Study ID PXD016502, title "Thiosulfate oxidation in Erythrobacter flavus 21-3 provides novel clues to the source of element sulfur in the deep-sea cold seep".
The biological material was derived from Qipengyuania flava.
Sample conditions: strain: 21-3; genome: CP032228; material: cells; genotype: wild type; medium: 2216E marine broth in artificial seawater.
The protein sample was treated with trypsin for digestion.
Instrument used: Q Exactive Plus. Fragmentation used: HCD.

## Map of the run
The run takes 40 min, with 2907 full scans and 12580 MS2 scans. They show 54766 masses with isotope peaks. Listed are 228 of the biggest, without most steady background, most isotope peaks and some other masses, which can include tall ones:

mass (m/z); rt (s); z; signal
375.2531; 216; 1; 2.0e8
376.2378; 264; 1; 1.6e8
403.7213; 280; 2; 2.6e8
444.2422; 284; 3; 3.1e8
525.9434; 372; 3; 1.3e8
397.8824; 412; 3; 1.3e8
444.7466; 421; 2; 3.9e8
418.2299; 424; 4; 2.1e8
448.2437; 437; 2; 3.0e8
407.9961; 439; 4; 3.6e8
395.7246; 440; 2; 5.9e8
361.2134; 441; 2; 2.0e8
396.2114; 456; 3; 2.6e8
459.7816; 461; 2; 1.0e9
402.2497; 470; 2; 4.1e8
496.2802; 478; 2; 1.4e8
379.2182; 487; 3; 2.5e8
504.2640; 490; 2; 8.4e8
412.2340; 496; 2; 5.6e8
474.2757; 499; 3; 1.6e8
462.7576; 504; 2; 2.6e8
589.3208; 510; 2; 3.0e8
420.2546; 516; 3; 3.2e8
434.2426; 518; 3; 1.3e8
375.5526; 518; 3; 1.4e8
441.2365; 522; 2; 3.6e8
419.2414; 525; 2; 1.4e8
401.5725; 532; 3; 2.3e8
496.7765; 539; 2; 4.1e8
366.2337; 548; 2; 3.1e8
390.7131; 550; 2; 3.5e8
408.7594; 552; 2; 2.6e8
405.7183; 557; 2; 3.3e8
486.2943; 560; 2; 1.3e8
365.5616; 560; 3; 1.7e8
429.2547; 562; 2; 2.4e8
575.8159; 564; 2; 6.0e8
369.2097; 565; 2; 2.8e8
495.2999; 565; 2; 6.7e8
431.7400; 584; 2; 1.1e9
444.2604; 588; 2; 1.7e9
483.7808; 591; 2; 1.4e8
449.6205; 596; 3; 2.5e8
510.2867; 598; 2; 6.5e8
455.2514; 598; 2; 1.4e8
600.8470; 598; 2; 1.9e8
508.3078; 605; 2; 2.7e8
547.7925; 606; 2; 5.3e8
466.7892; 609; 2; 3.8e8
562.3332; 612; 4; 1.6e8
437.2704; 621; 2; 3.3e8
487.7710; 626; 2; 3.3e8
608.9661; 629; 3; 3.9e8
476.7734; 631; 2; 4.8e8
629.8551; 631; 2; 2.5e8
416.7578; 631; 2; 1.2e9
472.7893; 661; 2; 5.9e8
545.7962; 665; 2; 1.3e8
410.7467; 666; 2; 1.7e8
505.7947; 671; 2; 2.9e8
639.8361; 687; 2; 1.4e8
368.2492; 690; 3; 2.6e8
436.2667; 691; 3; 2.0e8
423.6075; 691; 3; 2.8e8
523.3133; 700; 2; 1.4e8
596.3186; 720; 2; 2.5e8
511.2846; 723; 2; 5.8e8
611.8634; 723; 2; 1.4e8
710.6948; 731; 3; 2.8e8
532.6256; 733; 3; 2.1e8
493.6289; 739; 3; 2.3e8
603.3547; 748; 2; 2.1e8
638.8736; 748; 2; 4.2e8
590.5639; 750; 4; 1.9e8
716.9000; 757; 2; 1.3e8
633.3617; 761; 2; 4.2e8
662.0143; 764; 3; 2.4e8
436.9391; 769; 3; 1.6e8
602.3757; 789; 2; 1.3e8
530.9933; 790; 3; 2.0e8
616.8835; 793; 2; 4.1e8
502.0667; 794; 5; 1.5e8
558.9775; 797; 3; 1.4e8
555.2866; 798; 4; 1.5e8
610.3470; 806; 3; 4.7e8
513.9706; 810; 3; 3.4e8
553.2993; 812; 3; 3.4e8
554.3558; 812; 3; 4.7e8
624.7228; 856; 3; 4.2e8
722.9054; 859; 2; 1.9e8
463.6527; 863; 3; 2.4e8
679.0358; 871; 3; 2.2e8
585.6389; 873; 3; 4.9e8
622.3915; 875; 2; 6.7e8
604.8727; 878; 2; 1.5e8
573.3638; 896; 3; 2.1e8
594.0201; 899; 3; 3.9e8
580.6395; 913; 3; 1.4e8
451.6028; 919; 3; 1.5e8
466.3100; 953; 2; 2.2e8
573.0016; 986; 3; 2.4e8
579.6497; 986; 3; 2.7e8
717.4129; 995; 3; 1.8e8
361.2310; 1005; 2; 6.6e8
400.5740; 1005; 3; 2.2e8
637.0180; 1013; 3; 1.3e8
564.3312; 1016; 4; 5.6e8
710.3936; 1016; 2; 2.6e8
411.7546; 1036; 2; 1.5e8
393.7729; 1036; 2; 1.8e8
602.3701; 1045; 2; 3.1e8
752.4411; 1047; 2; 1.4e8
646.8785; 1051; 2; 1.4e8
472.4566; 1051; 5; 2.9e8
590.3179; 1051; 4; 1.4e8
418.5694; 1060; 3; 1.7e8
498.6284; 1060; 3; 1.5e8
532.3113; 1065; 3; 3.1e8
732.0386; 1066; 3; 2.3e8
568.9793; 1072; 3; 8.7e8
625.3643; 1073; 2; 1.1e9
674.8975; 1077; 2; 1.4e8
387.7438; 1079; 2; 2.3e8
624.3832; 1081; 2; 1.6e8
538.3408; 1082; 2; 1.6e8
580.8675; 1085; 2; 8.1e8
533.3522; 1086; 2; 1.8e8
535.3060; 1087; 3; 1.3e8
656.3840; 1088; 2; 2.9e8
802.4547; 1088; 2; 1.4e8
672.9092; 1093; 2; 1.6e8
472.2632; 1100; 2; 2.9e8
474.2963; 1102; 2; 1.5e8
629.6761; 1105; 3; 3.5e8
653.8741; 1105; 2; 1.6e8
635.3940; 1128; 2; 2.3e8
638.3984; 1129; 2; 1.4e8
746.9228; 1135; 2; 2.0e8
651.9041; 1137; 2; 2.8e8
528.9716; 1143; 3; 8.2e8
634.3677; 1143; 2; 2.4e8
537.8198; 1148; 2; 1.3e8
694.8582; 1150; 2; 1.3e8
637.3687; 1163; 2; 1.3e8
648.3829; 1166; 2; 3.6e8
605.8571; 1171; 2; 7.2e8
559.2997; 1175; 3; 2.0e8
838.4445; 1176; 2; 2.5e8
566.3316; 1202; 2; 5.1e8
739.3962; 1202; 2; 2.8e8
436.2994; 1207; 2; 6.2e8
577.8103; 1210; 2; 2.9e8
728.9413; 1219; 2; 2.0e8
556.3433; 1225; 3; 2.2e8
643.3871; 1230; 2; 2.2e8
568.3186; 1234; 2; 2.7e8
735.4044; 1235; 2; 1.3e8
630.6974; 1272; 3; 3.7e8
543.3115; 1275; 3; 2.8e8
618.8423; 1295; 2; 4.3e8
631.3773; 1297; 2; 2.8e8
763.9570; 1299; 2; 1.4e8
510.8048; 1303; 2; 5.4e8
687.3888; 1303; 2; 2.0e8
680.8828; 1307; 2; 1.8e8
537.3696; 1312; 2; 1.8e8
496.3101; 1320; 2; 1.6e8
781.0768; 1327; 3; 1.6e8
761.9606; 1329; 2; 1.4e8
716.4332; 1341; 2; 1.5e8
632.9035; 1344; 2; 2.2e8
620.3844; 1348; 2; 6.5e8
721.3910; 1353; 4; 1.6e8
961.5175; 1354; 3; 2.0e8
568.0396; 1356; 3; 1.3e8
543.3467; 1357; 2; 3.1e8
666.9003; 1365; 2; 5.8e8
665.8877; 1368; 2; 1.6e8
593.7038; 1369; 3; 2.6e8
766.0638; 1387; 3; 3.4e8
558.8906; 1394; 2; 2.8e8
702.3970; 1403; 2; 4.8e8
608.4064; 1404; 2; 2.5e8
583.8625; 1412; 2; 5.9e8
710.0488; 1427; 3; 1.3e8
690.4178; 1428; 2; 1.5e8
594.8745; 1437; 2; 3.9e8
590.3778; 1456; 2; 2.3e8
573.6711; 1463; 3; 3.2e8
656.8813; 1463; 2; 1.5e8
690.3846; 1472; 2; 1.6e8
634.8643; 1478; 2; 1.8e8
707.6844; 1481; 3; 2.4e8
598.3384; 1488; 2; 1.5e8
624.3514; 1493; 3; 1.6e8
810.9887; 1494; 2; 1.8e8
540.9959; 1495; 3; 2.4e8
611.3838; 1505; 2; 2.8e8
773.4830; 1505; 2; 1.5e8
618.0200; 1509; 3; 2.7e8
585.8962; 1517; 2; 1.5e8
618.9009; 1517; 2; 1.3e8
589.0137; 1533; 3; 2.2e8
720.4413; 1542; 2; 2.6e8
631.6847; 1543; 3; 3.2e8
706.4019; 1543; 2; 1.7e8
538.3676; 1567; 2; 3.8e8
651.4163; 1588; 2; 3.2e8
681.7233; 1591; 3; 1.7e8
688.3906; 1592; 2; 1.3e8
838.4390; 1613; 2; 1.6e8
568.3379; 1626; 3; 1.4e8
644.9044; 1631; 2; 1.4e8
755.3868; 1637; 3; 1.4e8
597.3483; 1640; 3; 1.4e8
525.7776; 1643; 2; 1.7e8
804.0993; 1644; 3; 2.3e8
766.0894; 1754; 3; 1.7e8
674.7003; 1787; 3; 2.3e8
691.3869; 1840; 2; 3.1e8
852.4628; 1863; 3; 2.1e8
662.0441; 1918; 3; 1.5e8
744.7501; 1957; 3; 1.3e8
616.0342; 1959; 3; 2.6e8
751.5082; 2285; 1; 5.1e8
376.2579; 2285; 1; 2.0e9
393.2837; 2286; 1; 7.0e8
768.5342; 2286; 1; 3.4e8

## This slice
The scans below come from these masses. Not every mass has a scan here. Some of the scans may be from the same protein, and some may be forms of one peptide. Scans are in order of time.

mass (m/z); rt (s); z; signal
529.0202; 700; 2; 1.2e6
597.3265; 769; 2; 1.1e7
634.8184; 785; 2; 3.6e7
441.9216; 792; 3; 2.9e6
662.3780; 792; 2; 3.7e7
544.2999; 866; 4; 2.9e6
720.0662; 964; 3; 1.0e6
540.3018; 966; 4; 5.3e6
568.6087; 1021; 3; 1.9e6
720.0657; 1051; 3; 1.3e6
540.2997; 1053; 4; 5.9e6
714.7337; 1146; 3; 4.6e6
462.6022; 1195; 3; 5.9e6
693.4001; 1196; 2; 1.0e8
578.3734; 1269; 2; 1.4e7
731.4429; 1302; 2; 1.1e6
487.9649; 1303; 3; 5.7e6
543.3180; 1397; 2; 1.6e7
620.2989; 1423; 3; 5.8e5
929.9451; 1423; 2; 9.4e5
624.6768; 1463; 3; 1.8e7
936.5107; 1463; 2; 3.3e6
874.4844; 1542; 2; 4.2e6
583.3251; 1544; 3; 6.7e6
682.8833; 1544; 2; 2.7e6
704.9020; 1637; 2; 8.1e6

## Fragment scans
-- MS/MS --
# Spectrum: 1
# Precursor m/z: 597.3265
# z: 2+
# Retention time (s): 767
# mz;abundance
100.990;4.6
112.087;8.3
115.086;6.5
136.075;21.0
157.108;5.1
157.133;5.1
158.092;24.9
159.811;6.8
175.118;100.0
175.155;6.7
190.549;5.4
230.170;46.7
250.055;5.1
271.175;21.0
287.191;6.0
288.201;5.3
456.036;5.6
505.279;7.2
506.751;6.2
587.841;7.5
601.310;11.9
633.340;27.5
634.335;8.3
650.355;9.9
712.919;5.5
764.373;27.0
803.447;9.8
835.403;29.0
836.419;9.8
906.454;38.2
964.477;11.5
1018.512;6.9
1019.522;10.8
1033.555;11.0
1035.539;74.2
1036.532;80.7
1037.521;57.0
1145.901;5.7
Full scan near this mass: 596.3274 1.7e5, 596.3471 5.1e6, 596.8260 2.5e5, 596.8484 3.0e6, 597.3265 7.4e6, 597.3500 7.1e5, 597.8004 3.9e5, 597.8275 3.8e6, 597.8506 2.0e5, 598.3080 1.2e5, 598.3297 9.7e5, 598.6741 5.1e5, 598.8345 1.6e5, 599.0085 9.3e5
Best hit: (tmt)-GAGEGYAAIR
Probability correct: 0.99
From: Phosphoenolpyruvate carboxylase (EKJ_06210, A0A3T1CFK9, Qipengyuania flava)
Ion assignments:
112.087 Imm-R-17
136.075 Imm-Y
157.108 y1-18
158.092 y1-17
175.118 y1
230.170 cleaved tag
271.175 y2-17
287.191 b1
288.201 y2
601.310 b5
633.340 y6-17
650.355 y6
764.373 b6
835.403 b7
836.419 y8
906.454 b8
1019.522 b9

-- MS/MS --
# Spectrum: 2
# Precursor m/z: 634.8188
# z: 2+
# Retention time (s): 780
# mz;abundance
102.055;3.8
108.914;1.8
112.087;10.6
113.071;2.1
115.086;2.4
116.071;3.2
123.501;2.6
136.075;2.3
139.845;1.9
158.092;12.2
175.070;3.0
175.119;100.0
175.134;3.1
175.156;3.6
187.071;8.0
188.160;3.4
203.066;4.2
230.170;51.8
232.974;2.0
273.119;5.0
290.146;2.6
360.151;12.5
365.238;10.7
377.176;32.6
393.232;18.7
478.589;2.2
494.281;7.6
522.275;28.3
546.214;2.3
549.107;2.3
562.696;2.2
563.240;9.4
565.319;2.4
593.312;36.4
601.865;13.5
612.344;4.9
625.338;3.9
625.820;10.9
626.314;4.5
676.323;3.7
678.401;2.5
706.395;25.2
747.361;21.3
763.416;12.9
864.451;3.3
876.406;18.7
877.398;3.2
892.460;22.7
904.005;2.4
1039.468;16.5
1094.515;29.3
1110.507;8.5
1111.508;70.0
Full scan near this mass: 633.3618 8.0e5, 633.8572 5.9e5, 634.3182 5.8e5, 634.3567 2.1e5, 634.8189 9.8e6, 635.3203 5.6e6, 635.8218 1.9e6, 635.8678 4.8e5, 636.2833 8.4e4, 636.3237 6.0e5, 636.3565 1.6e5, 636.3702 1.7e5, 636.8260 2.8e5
Best hit: (tmt)-YEAIGESDR
Probability correct: 0.99
From: Methyltransferase (EKJ_26980, A0A3T1CLK1, Qipengyuania flava)
Ion assignments:
102.055 Imm-E
112.087 Imm-R-17
136.075 Imm-Y
158.092 y1-17
175.070 SD-28 internal
175.119 y1
187.071 GE internal
203.066 SD internal
230.170 cleaved tag
273.119 y2-17
290.146 y2
360.151 y3-17
365.238 a1
377.176 y3
393.232 b1
494.281 a2
522.275 b2
546.214 y5-17
563.240 y5
565.319 a3
593.312 b3
676.323 y6
678.401 a4
706.395 b4
747.361 y7
763.416 b5
876.406 y8
892.460 b6
1094.515 b8

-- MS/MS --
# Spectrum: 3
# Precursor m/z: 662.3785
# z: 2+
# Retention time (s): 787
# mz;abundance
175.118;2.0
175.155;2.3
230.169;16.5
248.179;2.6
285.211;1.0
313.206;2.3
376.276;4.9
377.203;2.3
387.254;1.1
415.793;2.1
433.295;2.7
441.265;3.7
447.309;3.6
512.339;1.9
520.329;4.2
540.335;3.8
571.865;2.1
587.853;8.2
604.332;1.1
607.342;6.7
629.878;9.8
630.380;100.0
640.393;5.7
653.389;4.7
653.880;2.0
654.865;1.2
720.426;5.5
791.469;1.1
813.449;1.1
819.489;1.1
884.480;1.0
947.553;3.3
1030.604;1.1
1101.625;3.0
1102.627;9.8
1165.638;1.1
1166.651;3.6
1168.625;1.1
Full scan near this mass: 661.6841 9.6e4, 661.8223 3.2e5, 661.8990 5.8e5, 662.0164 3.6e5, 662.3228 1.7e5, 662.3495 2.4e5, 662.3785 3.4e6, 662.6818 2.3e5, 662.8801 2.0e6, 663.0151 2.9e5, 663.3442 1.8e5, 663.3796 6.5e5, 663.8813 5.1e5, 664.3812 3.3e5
Best hit: (tmt)-M(ox)QVIC(cam)AK(tmt)
Probability correct: 0.90
From: DNA-binding response regulator (EKJ_03910, A0A3T1CEY8, Qipengyuania flava)
Ion assignments:
230.169 cleaved tag
376.276 y1
377.203 b1
441.265 b2-64
447.309 y2
540.335 b3-64
604.332 b3
607.342 y3
630.380 p-64^2+
720.426 y4
813.449 b5-64
819.489 y5
884.480 b6-64
947.553 y6

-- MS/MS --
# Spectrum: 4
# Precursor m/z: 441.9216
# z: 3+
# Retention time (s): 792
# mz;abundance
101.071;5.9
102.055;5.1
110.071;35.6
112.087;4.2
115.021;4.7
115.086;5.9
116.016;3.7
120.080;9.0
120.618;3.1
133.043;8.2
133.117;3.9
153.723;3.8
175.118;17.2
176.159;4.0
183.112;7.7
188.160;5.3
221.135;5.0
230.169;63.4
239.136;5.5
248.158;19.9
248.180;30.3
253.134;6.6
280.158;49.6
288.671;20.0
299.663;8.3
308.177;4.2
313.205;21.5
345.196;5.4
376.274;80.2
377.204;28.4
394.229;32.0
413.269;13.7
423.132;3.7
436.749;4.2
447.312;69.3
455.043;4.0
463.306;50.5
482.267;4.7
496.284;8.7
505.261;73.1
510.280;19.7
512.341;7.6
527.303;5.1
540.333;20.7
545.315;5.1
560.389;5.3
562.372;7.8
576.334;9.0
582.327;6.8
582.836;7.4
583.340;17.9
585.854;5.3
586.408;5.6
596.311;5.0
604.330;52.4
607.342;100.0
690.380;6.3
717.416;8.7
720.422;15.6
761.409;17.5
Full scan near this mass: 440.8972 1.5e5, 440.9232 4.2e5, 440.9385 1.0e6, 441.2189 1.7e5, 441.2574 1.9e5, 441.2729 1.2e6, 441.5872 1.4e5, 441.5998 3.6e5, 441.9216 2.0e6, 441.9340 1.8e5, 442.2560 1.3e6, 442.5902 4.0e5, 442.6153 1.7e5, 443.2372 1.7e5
Same neutral mass as scan 3, in a different charge state and at about the same time. Shared peaks include that scan's b1, b3, y1, y2, y3 and y4.
Best hit: (tmt)-M(ox)QVIC(cam)AK(tmt)
Probability correct: 0.99
From: DNA-binding response regulator (EKJ_03910, A0A3T1CEY8, Qipengyuania flava)
Ion assignments:
101.071 Imm-Q
133.043 Imm-C(cam)
230.169 cleaved tag
376.274 y1
377.204 b1
447.312 y2
505.261 b2
540.333 b3-64
576.334 a3
604.330 b3
607.342 y3
717.416 b4
720.422 y4

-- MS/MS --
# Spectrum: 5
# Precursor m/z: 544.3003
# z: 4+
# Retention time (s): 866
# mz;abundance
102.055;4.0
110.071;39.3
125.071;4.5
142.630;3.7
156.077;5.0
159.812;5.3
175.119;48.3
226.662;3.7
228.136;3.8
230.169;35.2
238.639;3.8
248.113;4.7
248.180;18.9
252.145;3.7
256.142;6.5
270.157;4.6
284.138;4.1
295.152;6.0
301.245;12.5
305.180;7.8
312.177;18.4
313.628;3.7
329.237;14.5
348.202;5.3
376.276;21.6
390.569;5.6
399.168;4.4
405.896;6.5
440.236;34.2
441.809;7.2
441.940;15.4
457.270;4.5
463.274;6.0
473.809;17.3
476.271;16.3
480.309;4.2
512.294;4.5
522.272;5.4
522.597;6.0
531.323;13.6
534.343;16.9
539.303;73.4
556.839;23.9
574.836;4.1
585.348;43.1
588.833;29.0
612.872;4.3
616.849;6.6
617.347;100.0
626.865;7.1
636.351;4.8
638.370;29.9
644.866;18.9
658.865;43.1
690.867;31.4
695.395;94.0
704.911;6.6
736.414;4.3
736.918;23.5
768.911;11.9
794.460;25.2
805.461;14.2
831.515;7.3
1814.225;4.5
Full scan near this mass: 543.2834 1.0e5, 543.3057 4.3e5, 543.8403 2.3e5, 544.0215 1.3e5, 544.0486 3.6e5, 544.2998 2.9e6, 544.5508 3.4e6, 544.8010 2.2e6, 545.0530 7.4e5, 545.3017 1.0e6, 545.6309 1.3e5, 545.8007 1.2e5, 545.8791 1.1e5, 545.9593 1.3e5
Best hit: (tmt)-VM(ox)LK(tmt)DDGM(ox)VGVVQHR
Probability correct: 0.99
From: Methyltransferase (EKJ_26980, A0A3T1CLK1, Qipengyuania flava)
Ion assignments:
110.071 Imm-H
175.119 y1
228.136 VQ internal
230.169 cleaved tag
270.157 y4^2+
295.152 y2-17
301.245 a1
312.177 y2
329.237 b1
348.202 y6^2+
440.236 y3
473.809 b4^2+
476.271 b2
522.272 y4-17
531.323 b5^2+
539.303 y4
588.833 b6^2+
617.347 b7^2+
638.370 y5
690.867 b8^2+
695.395 y6
768.911 b10^2+
794.460 y7

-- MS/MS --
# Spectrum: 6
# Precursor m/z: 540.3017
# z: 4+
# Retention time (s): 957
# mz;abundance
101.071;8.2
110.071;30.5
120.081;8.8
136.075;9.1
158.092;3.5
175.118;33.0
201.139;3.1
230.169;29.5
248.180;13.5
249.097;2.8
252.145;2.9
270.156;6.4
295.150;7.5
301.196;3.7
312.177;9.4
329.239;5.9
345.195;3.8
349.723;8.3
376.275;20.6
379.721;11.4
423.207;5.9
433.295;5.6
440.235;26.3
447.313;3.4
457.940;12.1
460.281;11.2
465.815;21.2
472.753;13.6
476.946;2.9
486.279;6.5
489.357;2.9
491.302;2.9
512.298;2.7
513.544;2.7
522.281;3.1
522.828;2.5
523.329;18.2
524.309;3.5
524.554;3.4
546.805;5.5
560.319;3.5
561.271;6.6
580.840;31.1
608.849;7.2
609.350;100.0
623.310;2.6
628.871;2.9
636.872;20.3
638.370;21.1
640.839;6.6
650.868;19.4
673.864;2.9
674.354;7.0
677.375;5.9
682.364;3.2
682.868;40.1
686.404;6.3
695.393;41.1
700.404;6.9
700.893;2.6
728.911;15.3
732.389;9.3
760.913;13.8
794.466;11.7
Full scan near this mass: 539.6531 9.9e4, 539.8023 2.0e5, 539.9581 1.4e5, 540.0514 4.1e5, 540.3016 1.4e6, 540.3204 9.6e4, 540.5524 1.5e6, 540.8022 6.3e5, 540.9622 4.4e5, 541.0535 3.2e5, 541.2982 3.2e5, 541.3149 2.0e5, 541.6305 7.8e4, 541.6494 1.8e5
Relative to scan 5, the neutral mass is about 15.99 Da lighter. Recurring here: that scan's b1, y1, y2, y3, y4^2+, y5, y6 and y7. Shifted by that mass, divided by the ion's charge: scan 5's b2 to 460.281, b4^2+ to 465.815, b5^2+ to 523.329, b6^2+ to 580.840, b7^2+ to 609.350.
Best hit: (tmt)-VMLK(tmt)DDGM(ox)VGVVQHR
Probability correct: 0.99
From: Methyltransferase (EKJ_26980, A0A3T1CLK1, Qipengyuania flava)
Ion assignments:
101.071 Imm-Q
110.071 Imm-H
158.092 y1-17
175.118 y1
230.169 cleaved tag
270.156 y4^2+
295.150 y2-17
312.177 y2
329.239 b1
423.207 y3-17
440.235 y3
460.281 b2
465.815 b4^2+
522.281 y4-17
523.329 b5^2+
580.840 b6^2+
609.350 b7^2+
638.370 y5
673.864 b8-18^2+
674.354 b8-17^2+
682.868 b8^2+
695.393 y6
760.913 b10^2+
794.466 y7

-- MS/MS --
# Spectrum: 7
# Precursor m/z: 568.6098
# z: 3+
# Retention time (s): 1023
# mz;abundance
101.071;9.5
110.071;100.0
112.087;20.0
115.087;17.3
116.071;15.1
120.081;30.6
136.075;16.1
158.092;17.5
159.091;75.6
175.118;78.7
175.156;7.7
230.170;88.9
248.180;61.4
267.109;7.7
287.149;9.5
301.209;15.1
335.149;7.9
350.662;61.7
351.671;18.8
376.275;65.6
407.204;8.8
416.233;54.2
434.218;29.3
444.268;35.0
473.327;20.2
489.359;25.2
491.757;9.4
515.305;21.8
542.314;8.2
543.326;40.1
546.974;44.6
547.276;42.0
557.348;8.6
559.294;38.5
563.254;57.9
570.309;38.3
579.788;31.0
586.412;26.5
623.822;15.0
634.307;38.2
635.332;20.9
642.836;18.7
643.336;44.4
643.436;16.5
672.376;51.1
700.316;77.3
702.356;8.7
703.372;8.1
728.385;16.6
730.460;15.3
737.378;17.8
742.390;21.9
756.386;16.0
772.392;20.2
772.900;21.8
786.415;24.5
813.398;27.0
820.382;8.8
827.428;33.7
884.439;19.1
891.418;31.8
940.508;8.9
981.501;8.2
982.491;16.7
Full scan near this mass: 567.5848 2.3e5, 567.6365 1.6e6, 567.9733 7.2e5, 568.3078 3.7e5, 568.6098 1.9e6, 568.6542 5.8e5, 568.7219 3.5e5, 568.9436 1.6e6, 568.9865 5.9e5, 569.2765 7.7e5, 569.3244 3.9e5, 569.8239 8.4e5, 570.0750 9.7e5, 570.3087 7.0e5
Best hit: (tmt)-AM(ox)GEWALHEVC(cam)R
Probability correct: 0.99
From: EAL domain-containing protein (D0Y83_12010, A0A5P6NCY7, Qipengyuania flava)
Ion assignments:
110.071 Imm-H
112.087 Imm-R-17
158.092 y1-17
159.091 Imm-W
175.118 y1
230.170 cleaved tag
301.209 b1
335.149 y2
350.662 y5^2+
407.204 y6^2+
434.218 y3
547.276 p-64^3+
563.254 y4
570.309 b4-64
634.307 b4
700.316 y5
756.386 b5-64
813.398 y6
820.382 b5
827.428 b6-64
884.439 y7
891.418 b6
940.508 b7-64

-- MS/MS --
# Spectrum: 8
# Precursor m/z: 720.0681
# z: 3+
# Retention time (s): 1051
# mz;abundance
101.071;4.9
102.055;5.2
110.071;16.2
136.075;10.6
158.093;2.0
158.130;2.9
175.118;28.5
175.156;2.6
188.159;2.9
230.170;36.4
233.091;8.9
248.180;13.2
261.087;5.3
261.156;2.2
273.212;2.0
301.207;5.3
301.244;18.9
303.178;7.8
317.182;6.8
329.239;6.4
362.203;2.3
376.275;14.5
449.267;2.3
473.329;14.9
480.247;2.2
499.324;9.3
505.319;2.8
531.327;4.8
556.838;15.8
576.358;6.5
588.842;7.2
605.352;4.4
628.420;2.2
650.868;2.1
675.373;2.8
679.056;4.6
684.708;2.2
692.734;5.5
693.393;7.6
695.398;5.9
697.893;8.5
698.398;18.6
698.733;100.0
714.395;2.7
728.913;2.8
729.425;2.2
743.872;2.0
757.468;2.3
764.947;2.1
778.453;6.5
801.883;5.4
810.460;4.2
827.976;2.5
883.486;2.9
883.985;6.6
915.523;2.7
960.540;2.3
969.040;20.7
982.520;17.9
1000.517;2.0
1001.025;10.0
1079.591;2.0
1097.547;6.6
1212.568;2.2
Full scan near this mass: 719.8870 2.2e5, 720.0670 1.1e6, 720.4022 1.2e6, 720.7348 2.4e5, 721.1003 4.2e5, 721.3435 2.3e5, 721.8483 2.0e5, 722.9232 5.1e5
The same neutral mass as scan 6, in a different charge state, but 2 min later. A modification may sit on another residue here, which would move the fragments between the two sites. The peaks in common include scan 6's b1, y1 and y6.
Best hit: (tmt)-VM(ox)LK(tmt)DDGMVGVVQHR
Probability correct: 0.99
From: Methyltransferase (EKJ_26980, A0A3T1CLK1, Qipengyuania flava)
Ion assignments:
101.071 Imm-Q
110.071 Imm-H
158.093 y1-17
175.118 y1
230.170 cleaved tag
301.244 a1
329.239 b1
531.327 b5^2+
588.842 b6^2+
695.398 y6
698.733 p-64^3+
714.395 p-17^3+
810.460 b11^2+
982.520 y9
1097.547 y10
1212.568 y11

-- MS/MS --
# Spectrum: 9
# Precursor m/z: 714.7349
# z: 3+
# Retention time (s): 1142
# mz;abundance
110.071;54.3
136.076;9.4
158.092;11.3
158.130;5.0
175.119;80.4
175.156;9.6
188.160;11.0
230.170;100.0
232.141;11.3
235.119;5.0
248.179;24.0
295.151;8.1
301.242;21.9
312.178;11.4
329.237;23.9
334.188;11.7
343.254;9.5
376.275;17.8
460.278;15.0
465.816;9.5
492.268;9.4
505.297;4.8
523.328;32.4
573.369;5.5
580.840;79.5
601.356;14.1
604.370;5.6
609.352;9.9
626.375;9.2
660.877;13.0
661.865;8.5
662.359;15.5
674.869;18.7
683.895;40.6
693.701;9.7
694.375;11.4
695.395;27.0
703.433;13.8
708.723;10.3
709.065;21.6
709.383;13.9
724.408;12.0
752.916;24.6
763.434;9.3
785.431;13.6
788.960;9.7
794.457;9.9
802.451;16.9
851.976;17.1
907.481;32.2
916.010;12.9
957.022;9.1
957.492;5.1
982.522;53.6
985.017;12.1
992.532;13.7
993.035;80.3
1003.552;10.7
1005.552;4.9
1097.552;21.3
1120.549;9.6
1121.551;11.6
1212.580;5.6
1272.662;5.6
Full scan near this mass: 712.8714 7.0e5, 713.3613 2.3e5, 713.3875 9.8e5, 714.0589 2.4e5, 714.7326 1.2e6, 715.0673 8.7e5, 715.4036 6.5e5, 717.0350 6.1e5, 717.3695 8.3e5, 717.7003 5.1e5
Compared with scan 6, this peptide measures about 15.99 Da lighter. Recurring here: that scan's b4^2+, b5^2+, b6^2+, b7^2+, y1, y2, y6 and y7. Shifted by that mass, divided by the ion's charge: that scan's b8^2+ to 674.869, b10^2+ to 752.916.
Best hit: (tmt)-VMLK(tmt)DDGMVGVVQHR
Probability correct: 0.99
From: Methyltransferase (EKJ_26980, A0A3T1CLK1, Qipengyuania flava)
Ion assignments:
110.071 Imm-H
158.092 y1-17
175.119 y1
230.170 cleaved tag
295.151 y2-17
301.242 a1
312.178 y2
329.237 b1
460.278 b2
465.816 b4^2+
523.328 b5^2+
573.369 b3
580.840 b6^2+
609.352 b7^2+
674.869 b8^2+
695.395 y6
708.723 p-18^3+
709.065 p-17^3+
724.408 b9^2+
752.916 b10^2+
785.431 y12^2+
794.457 y7
802.451 b11^2+
851.976 b12^2+
907.481 y14^2+
916.010 b13^2+
982.522 y9
1097.552 y10
1212.580 y11

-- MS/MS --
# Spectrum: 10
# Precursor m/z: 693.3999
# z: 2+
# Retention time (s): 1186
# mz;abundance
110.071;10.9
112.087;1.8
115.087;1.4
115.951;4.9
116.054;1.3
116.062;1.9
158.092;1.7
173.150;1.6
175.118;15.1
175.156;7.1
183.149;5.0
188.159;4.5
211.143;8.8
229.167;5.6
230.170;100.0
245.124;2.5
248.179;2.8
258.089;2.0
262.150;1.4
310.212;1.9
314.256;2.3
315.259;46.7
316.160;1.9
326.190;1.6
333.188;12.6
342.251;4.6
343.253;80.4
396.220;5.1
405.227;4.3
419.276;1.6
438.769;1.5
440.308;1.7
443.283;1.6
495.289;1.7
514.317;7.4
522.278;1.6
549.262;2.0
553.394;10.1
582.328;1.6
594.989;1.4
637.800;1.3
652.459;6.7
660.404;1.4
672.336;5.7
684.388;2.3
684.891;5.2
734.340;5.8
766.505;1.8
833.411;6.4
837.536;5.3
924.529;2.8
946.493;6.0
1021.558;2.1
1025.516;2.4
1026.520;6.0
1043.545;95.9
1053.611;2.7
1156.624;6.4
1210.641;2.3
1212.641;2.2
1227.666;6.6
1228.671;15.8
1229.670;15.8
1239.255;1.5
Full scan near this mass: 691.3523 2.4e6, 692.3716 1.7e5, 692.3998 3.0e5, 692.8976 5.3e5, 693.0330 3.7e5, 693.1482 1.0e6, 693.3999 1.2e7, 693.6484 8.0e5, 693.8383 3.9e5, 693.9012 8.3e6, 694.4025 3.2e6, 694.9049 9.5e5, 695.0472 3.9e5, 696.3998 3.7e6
Best hit: (tmt)-LPLVNASEASR
Probability correct: 0.99
From: 4-hydroxy-tetrahydrodipicolinate synthase (dapA, A0A5P6NDF7, Qipengyuania flava)
Ion assignments:
112.087 Imm-R-17
158.092 y1-17
175.118 y1
183.149 PL-28 internal
211.143 PL internal
230.170 cleaved tag
245.124 y2-17
262.150 y2
310.212 PLV internal
315.259 a1
316.160 y3-17
333.188 y3
343.253 b1
440.308 b2
495.289 PLVNA internal
522.278 y10^2+
549.262 y5
553.394 b3
582.328 PLVNAS internal
652.459 b4
684.388 p-18^2+
684.891 p-17^2+
734.340 y7
766.505 b5
833.411 y8
837.536 b6
946.493 y9
1026.520 y10-17
1043.545 y10
1053.611 b8

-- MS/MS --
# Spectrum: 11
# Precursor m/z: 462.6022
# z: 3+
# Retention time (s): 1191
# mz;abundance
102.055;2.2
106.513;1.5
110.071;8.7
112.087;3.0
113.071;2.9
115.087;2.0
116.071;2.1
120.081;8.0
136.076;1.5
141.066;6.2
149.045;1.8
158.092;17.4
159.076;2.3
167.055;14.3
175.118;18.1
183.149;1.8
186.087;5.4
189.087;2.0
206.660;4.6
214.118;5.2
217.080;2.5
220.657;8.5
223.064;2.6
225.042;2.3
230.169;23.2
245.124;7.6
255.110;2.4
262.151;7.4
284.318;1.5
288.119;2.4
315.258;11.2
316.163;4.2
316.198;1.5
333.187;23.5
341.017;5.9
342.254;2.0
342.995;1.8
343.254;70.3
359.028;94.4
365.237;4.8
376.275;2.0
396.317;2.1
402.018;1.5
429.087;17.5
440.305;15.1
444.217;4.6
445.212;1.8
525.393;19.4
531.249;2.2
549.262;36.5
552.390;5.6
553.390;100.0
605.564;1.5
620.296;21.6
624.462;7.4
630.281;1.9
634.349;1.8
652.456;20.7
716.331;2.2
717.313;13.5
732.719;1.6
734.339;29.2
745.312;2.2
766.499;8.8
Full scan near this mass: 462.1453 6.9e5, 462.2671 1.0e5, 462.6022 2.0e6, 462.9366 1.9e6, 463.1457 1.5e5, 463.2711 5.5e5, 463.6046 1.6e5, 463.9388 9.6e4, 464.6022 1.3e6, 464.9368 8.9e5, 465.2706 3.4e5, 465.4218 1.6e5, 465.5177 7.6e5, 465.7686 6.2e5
The same neutral mass as scan 10, in a different charge state and at about the same time. Recurring here: scan 10's b3, b4, b5, y1, y2, y3, y5 and y7.
Best hit: (tmt)-LPLVNASEASR
Probability correct: 0.99
From: 4-hydroxy-tetrahydrodipicolinate synthase (dapA, A0A5P6NDF7, Qipengyuania flava)
Ion assignments:
102.055 Imm-E
112.087 Imm-R-17
141.066 AS-18 internal
158.092 y1-17
159.076 AS internal
175.118 y1
186.087 NA internal
189.087 SE-28 internal
214.118 VN internal
217.080 SE internal
230.169 cleaved tag
245.124 y2-17
262.151 y2
288.119 ASE internal
315.258 a1
316.163 y3-17
333.187 y3
343.254 b1
440.305 b2
444.217 y4-18
525.393 a3
531.249 y5-18
549.262 y5
553.390 b3
620.296 y6
624.462 a4
652.456 b4
716.331 y7-18
717.313 y7-17
734.339 y7
766.499 b5

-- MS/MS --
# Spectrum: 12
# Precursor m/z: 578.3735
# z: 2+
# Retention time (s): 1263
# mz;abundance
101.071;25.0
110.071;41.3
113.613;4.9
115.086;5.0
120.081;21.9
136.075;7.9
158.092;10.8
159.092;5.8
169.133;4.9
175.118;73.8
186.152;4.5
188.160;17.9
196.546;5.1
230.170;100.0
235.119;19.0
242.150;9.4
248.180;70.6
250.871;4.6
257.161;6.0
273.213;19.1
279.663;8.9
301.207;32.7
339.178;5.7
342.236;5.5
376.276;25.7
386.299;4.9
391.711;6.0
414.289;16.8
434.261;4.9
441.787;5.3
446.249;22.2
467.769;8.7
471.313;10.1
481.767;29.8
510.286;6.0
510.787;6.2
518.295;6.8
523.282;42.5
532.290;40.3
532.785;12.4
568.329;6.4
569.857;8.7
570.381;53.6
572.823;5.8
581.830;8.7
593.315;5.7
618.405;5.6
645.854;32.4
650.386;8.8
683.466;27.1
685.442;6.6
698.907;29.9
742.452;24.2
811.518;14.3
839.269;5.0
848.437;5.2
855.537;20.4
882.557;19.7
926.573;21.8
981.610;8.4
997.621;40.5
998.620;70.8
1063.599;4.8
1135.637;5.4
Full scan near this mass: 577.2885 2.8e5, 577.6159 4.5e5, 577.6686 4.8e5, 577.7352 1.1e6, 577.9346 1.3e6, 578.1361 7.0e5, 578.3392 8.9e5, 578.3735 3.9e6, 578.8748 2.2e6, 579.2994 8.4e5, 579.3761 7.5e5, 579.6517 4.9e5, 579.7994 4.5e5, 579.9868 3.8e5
Best hit: (tmt)-AIGVLQAVR
Probability correct: 0.99
From: Phosphoenolpyruvate carboxylase (EKJ_06210, A0A3T1CFK9, Qipengyuania flava)
Ion assignments:
101.071 Imm-Q
158.092 y1-17
175.118 y1
230.170 cleaved tag
257.161 y2-17
273.213 a1
301.207 b1
386.299 a2
414.289 b2
471.313 b3
569.857 p-17^2+
570.381 b4
683.466 b5
685.442 y6
742.452 y7
811.518 b6
855.537 y8
882.557 b7
981.610 b8

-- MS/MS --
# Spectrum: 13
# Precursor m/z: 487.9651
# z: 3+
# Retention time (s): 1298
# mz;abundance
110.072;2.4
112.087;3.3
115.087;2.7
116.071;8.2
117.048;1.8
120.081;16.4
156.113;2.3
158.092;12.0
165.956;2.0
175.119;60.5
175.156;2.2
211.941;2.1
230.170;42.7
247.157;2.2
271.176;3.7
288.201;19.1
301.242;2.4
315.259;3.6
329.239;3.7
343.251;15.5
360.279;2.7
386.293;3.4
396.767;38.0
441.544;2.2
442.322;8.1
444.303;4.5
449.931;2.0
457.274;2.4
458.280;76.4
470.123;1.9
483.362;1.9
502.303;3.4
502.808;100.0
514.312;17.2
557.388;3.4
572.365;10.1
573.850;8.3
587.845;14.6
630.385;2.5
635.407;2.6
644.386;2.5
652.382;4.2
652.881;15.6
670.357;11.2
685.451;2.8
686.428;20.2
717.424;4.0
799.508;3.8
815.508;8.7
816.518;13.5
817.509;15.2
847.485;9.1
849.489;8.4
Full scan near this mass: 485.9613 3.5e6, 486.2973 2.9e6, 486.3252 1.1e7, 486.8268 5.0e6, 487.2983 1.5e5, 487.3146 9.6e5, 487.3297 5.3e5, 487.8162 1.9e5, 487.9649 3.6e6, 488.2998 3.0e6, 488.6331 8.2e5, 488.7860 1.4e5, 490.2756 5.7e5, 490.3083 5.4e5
Best hit: (tmt)-LDPDK(tmt)FIR
Probability correct: 0.99
From: DNA-binding response regulator (EKJ_03910, A0A3T1CEY8, Qipengyuania flava)
Ion assignments:
112.087 Imm-R-17
120.081 Imm-F
158.092 y1-17
175.119 y1
230.170 cleaved tag
271.176 y2-17
288.201 y2
315.259 a1
343.251 b1
396.767 y4^2+
458.280 b2
502.808 y6^2+
514.312 b5^2+
587.845 b6^2+
644.386 b7^2+
670.357 b4

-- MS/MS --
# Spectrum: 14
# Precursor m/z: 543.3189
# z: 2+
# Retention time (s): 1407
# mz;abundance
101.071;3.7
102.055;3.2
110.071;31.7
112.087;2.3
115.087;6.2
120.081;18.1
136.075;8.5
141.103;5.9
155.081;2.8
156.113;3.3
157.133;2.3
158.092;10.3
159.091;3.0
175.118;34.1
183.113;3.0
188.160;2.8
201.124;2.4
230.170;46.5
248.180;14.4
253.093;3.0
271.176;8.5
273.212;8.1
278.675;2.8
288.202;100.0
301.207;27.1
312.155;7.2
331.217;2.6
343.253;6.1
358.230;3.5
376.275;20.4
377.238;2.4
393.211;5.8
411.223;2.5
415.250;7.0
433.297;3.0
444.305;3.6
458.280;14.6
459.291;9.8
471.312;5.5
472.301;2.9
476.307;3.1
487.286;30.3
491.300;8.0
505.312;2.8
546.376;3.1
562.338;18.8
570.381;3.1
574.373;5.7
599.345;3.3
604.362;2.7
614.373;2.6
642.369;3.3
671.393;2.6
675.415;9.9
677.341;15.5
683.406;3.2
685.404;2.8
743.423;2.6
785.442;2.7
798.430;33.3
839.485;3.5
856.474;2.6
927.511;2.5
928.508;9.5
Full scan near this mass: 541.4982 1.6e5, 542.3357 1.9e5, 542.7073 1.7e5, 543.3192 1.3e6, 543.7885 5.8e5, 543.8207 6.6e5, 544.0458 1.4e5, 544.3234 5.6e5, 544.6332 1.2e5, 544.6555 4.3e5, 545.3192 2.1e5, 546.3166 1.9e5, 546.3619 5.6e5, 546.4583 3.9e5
Best hit: (tmt)-AWPVDLR
Probability correct: 0.99
From: EAL domain-containing protein (D0Y83_12010, A0A5P6NCY7, Qipengyuania flava)
Ion assignments:
112.087 Imm-R-17
158.092 y1-17
159.091 Imm-W
175.118 y1
230.170 cleaved tag
271.176 y2-17
273.212 a1
288.202 y2
301.207 b1
312.155 PVD internal
459.291 a2
487.286 b2
599.345 y5
683.406 b4
798.430 b5

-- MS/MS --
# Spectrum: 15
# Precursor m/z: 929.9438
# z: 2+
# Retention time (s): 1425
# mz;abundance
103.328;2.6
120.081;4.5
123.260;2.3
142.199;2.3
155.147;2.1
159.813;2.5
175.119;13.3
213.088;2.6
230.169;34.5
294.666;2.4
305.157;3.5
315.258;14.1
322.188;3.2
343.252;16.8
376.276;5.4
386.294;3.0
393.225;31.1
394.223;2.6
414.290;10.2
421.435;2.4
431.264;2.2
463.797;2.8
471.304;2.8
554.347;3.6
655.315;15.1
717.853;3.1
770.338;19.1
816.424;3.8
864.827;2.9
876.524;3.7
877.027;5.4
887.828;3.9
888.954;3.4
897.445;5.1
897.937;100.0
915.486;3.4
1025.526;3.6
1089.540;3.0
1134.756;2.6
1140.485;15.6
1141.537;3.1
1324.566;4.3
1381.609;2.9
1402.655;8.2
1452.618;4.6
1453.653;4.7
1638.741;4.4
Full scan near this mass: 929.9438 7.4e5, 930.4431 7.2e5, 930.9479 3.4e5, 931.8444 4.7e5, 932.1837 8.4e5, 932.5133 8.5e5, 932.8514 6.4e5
Best hit: (tmt)-LAGM(ox)TGPTDDFDAFR
Probability correct: 0.99
From: Phosphoenolpyruvate carboxylase (EKJ_06210, A0A3T1CFK9, Qipengyuania flava)
Ion assignments:
120.081 Imm-F
175.119 y1
230.169 cleaved tag
305.157 y2-17
315.258 a1
322.188 y2
343.252 b1
386.294 a2
393.225 y3
414.290 b2
471.304 b3
554.347 b4-64
655.315 y5
770.338 y6
897.937 p-64^2+
1089.540 b9
1140.485 y10
1324.566 y12-64
1402.655 b12-64

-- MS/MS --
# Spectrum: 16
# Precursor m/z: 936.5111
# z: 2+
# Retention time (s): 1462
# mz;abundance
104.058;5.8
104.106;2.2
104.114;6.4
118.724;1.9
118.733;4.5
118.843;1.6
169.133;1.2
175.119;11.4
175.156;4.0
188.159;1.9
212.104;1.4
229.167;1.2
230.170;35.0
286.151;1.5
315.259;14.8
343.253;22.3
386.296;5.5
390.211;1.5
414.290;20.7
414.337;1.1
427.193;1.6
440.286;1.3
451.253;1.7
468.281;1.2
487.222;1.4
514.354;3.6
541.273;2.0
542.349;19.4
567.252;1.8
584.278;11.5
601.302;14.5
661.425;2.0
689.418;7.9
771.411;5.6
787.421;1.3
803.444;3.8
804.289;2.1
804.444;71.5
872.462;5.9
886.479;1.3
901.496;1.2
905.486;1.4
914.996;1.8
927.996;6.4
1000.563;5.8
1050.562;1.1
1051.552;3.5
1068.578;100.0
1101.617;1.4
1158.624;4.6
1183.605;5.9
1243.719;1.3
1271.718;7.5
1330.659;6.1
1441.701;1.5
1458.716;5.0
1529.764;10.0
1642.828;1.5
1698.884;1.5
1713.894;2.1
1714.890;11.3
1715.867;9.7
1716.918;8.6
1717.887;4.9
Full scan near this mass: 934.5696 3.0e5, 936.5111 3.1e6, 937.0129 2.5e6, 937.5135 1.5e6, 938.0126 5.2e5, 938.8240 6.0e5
Best hit: (tmt)-LAQFDPVTGLPNSQR
Probability correct: 0.99
From: EAL domain-containing protein (D0Y83_12010, A0A5P6NCY7, Qipengyuania flava)
Ion assignments:
175.119 y1
212.104 PN internal
230.170 cleaved tag
286.151 y2-17
315.259 a1
343.253 b1
386.296 a2
390.211 y3
414.290 b2
427.193 PNSQ internal
468.281 PVTGL internal
487.222 y4-17
514.354 a3
542.349 b3
584.278 y5-17
601.302 y5
661.425 a4
689.418 b4
771.411 y7
787.421 b5-17
804.444 b5
872.462 y8
901.496 b6
927.996 p-17^2+
1000.563 b7
1050.562 y10-18
1051.552 y10-17
1068.578 y10
1101.617 b8
1158.624 b9
1183.605 y11
1243.719 a10
1271.718 b10
1330.659 y12
1441.701 y13-17
1458.716 y13
1529.764 y14

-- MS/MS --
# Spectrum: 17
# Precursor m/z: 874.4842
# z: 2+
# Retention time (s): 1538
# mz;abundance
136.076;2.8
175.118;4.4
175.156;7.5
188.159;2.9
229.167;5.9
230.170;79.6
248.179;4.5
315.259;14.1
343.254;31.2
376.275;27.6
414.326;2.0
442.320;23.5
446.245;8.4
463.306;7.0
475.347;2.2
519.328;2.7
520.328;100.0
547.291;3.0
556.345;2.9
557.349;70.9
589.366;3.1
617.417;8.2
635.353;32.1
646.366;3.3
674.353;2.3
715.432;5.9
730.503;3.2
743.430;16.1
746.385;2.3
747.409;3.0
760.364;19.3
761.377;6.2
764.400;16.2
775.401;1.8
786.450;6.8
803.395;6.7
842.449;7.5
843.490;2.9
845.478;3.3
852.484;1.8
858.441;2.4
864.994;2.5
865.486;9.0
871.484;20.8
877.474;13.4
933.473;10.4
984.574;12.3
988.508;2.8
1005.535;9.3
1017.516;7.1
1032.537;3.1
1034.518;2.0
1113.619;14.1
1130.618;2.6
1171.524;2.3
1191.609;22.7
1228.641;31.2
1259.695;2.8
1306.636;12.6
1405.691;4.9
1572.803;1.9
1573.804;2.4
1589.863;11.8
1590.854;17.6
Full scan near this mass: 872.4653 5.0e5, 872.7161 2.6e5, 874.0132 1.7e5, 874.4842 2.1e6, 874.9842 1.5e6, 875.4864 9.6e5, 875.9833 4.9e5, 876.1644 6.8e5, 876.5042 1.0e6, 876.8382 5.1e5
Best hit: (tmt)-LVDWQIEN(deam)GSK(tmt)
Probability correct: 0.99
From: 4-hydroxy-tetrahydrodipicolinate synthase (dapA, A0A5P6NDF7, Qipengyuania flava)
Ion assignments:
230.170 cleaved tag
315.259 a1
343.254 b1
376.275 y1
414.326 a2
442.320 b2
463.306 y2
520.328 y3
557.349 b3
635.353 y4
715.432 a4
743.430 b4
746.385 y5-18
764.400 y5
843.490 a5
865.486 p-18^2+
871.484 b5
877.474 y6
984.574 b6
988.508 y7-17
1005.535 y7
1113.619 b7
1191.609 y8
1228.641 b8
1306.636 y9
1405.691 y10

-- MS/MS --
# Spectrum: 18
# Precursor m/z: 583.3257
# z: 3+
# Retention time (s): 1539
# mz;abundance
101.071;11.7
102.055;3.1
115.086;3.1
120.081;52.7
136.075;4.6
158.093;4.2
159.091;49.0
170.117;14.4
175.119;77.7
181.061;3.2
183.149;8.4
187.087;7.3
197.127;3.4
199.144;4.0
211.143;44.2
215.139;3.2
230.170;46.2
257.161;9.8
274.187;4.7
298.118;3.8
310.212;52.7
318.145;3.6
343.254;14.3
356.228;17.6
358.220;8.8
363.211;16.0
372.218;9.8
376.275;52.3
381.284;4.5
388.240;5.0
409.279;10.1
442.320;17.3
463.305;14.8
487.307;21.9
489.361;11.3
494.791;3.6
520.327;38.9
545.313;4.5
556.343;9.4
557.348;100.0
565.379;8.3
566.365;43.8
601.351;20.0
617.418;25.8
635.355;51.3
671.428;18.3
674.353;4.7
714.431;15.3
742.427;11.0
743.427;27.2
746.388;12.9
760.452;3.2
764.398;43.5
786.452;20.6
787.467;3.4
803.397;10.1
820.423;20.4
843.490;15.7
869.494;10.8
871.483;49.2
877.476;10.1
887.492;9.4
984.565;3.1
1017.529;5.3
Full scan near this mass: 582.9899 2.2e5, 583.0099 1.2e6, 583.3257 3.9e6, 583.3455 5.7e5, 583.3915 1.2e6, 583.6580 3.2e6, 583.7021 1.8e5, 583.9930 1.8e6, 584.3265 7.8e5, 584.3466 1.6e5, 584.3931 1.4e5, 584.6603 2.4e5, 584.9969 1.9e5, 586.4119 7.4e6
Same neutral mass as scan 17, at another charge and at about the same time. Recurring here: scan 17's b5, b6, y1, y2, y3, y4, y5 and y6.
Best hit: (tmt)-LVDWQIEN(deam)GSK(tmt)
Probability correct: 0.99
From: 4-hydroxy-tetrahydrodipicolinate synthase (dapA, A0A5P6NDF7, Qipengyuania flava)
Ion assignments:
101.071 Imm-Q
102.055 Imm-E
159.091 Imm-W
230.170 cleaved tag
343.254 b1
376.275 y1
442.320 b2
463.305 y2
520.327 y3
557.348 b3
635.355 y4
743.427 b4
746.388 y5-18
764.398 y5
843.490 a5
871.483 b5
877.476 y6
984.565 b6

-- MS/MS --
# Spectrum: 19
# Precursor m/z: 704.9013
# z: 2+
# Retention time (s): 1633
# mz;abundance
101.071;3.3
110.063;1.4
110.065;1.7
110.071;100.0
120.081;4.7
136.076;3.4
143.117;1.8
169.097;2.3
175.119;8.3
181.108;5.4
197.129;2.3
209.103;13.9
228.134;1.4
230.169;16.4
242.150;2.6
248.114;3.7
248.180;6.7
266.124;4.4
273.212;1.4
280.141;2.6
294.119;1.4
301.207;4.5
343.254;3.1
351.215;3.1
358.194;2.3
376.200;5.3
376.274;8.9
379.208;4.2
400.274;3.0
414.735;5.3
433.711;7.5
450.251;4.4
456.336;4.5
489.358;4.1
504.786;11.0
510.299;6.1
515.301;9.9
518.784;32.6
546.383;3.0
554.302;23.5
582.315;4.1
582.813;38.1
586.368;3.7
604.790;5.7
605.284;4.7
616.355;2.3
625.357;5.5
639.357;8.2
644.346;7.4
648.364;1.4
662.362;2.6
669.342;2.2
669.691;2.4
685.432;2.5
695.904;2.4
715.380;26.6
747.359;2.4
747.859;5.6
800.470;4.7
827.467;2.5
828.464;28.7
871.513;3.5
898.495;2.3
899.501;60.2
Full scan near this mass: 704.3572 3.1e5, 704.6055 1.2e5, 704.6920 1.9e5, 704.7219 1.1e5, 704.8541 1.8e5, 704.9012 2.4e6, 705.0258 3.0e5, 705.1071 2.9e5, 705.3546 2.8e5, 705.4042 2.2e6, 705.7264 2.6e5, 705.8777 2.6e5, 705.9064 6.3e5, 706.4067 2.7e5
Best hit: (tmt)-AVDEALAHAGLI
Probability correct: 0.99
From: 4-hydroxy-tetrahydrodipicolinate synthase (dapA, A0A5P6NDF7, Qipengyuania flava)
Ion assignments:
110.071 Imm-H
181.108 AH-28 internal
209.103 AH internal
230.169 cleaved tag
242.150 AGL internal
266.124 HAG internal
273.212 a1
280.141 AHA internal
301.207 b1
379.208 HAGL internal
400.274 b2
510.299 y5
515.301 b3
518.784 b8^2+
554.302 b9^2+
582.813 b10^2+
639.357 b11^2+
644.346 b4
715.380 b5
800.470 a6
828.464 b6
899.501 b7

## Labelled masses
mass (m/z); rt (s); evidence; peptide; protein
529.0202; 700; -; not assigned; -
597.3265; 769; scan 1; (tmt)-GAGEGYAAIR; Phosphoenolpyruvate carboxylase (A0A3T1CFK9)
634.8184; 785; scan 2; (tmt)-YEAIGESDR; Methyltransferase (A0A3T1CLK1)
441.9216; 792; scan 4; (tmt)-M(ox)QVIC(cam)AK(tmt); DNA-binding response regulator (A0A3T1CEY8)
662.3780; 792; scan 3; (tmt)-M(ox)QVIC(cam)AK(tmt); DNA-binding response regulator (A0A3T1CEY8)
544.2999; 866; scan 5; (tmt)-VM(ox)LK(tmt)DDGM(ox)VGVVQHR; Methyltransferase (A0A3T1CLK1)
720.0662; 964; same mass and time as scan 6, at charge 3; (tmt)-VMLK(tmt)DDGM(ox)VGVVQHR; Methyltransferase (A0A3T1CLK1)
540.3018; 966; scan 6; (tmt)-VMLK(tmt)DDGM(ox)VGVVQHR; Methyltransferase (A0A3T1CLK1)
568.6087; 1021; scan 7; (tmt)-AM(ox)GEWALHEVC(cam)R; EAL domain-containing protein (A0A5P6NCY7)
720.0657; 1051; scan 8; (tmt)-VM(ox)LK(tmt)DDGMVGVVQHR; Methyltransferase (A0A3T1CLK1)
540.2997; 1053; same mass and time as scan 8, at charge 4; (tmt)-VM(ox)LK(tmt)DDGMVGVVQHR; Methyltransferase (A0A3T1CLK1)
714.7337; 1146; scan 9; (tmt)-VMLK(tmt)DDGMVGVVQHR; Methyltransferase (A0A3T1CLK1)
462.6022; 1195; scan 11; (tmt)-LPLVNASEASR; dapA
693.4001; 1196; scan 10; (tmt)-LPLVNASEASR; dapA
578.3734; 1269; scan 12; (tmt)-AIGVLQAVR; Phosphoenolpyruvate carboxylase (A0A3T1CFK9)
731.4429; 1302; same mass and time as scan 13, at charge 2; (tmt)-LDPDK(tmt)FIR; DNA-binding response regulator (A0A3T1CEY8)
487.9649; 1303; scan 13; (tmt)-LDPDK(tmt)FIR; DNA-binding response regulator (A0A3T1CEY8)
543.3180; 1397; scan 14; (tmt)-AWPVDLR; EAL domain-containing protein (A0A5P6NCY7)
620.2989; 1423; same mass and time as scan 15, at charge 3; (tmt)-LAGM(ox)TGPTDDFDAFR; Phosphoenolpyruvate carboxylase (A0A3T1CFK9)
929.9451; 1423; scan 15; (tmt)-LAGM(ox)TGPTDDFDAFR; Phosphoenolpyruvate carboxylase (A0A3T1CFK9)
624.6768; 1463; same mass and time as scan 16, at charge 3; (tmt)-LAQFDPVTGLPNSQR; EAL domain-containing protein (A0A5P6NCY7)
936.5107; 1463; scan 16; (tmt)-LAQFDPVTGLPNSQR; EAL domain-containing protein (A0A5P6NCY7)
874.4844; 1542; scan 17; (tmt)-LVDWQIEN(deam)GSK(tmt); dapA
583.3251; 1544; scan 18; (tmt)-LVDWQIEN(deam)GSK(tmt); dapA
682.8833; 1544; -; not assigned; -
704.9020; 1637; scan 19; (tmt)-AVDEALAHAGLI; dapA

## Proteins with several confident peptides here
- Scans 1, 12 and 15: 3 peptides of Phosphoenolpyruvate carboxylase (EKJ_06210, A0A3T1CFK9, Qipengyuania flava). These scans cover residues 87-101, 812-820 and 889-898 of its 927 residues.
- Scans 2, 5, 6, 8 and 9: 2 peptides of Methyltransferase (EKJ_26980, A0A3T1CLK1, Qipengyuania flava). These scans cover residues 172-186 and 257-265 of its 274 residues.
- Scans 3, 4 and 13: 2 peptides of DNA-binding response regulator (EKJ_03910, A0A3T1CEY8, Qipengyuania flava). These scans cover residues 24-30 and 193-200 of its 249 residues.
- Scans 7, 14 and 16: 3 peptides of EAL domain-containing protein (D0Y83_12010, A0A5P6NCY7, Qipengyuania flava). These scans cover residues 164-178, 402-413 and 417-423 of its 739 residues.
- Scans 10, 11, 17, 18 and 19: 3 peptides of 4-hydroxy-tetrahydrodipicolinate synthase (dapA, A0A5P6NDF7, Qipengyuania flava). These scans cover residues 26-36, 270-280 and 282-293 of its 293 residues.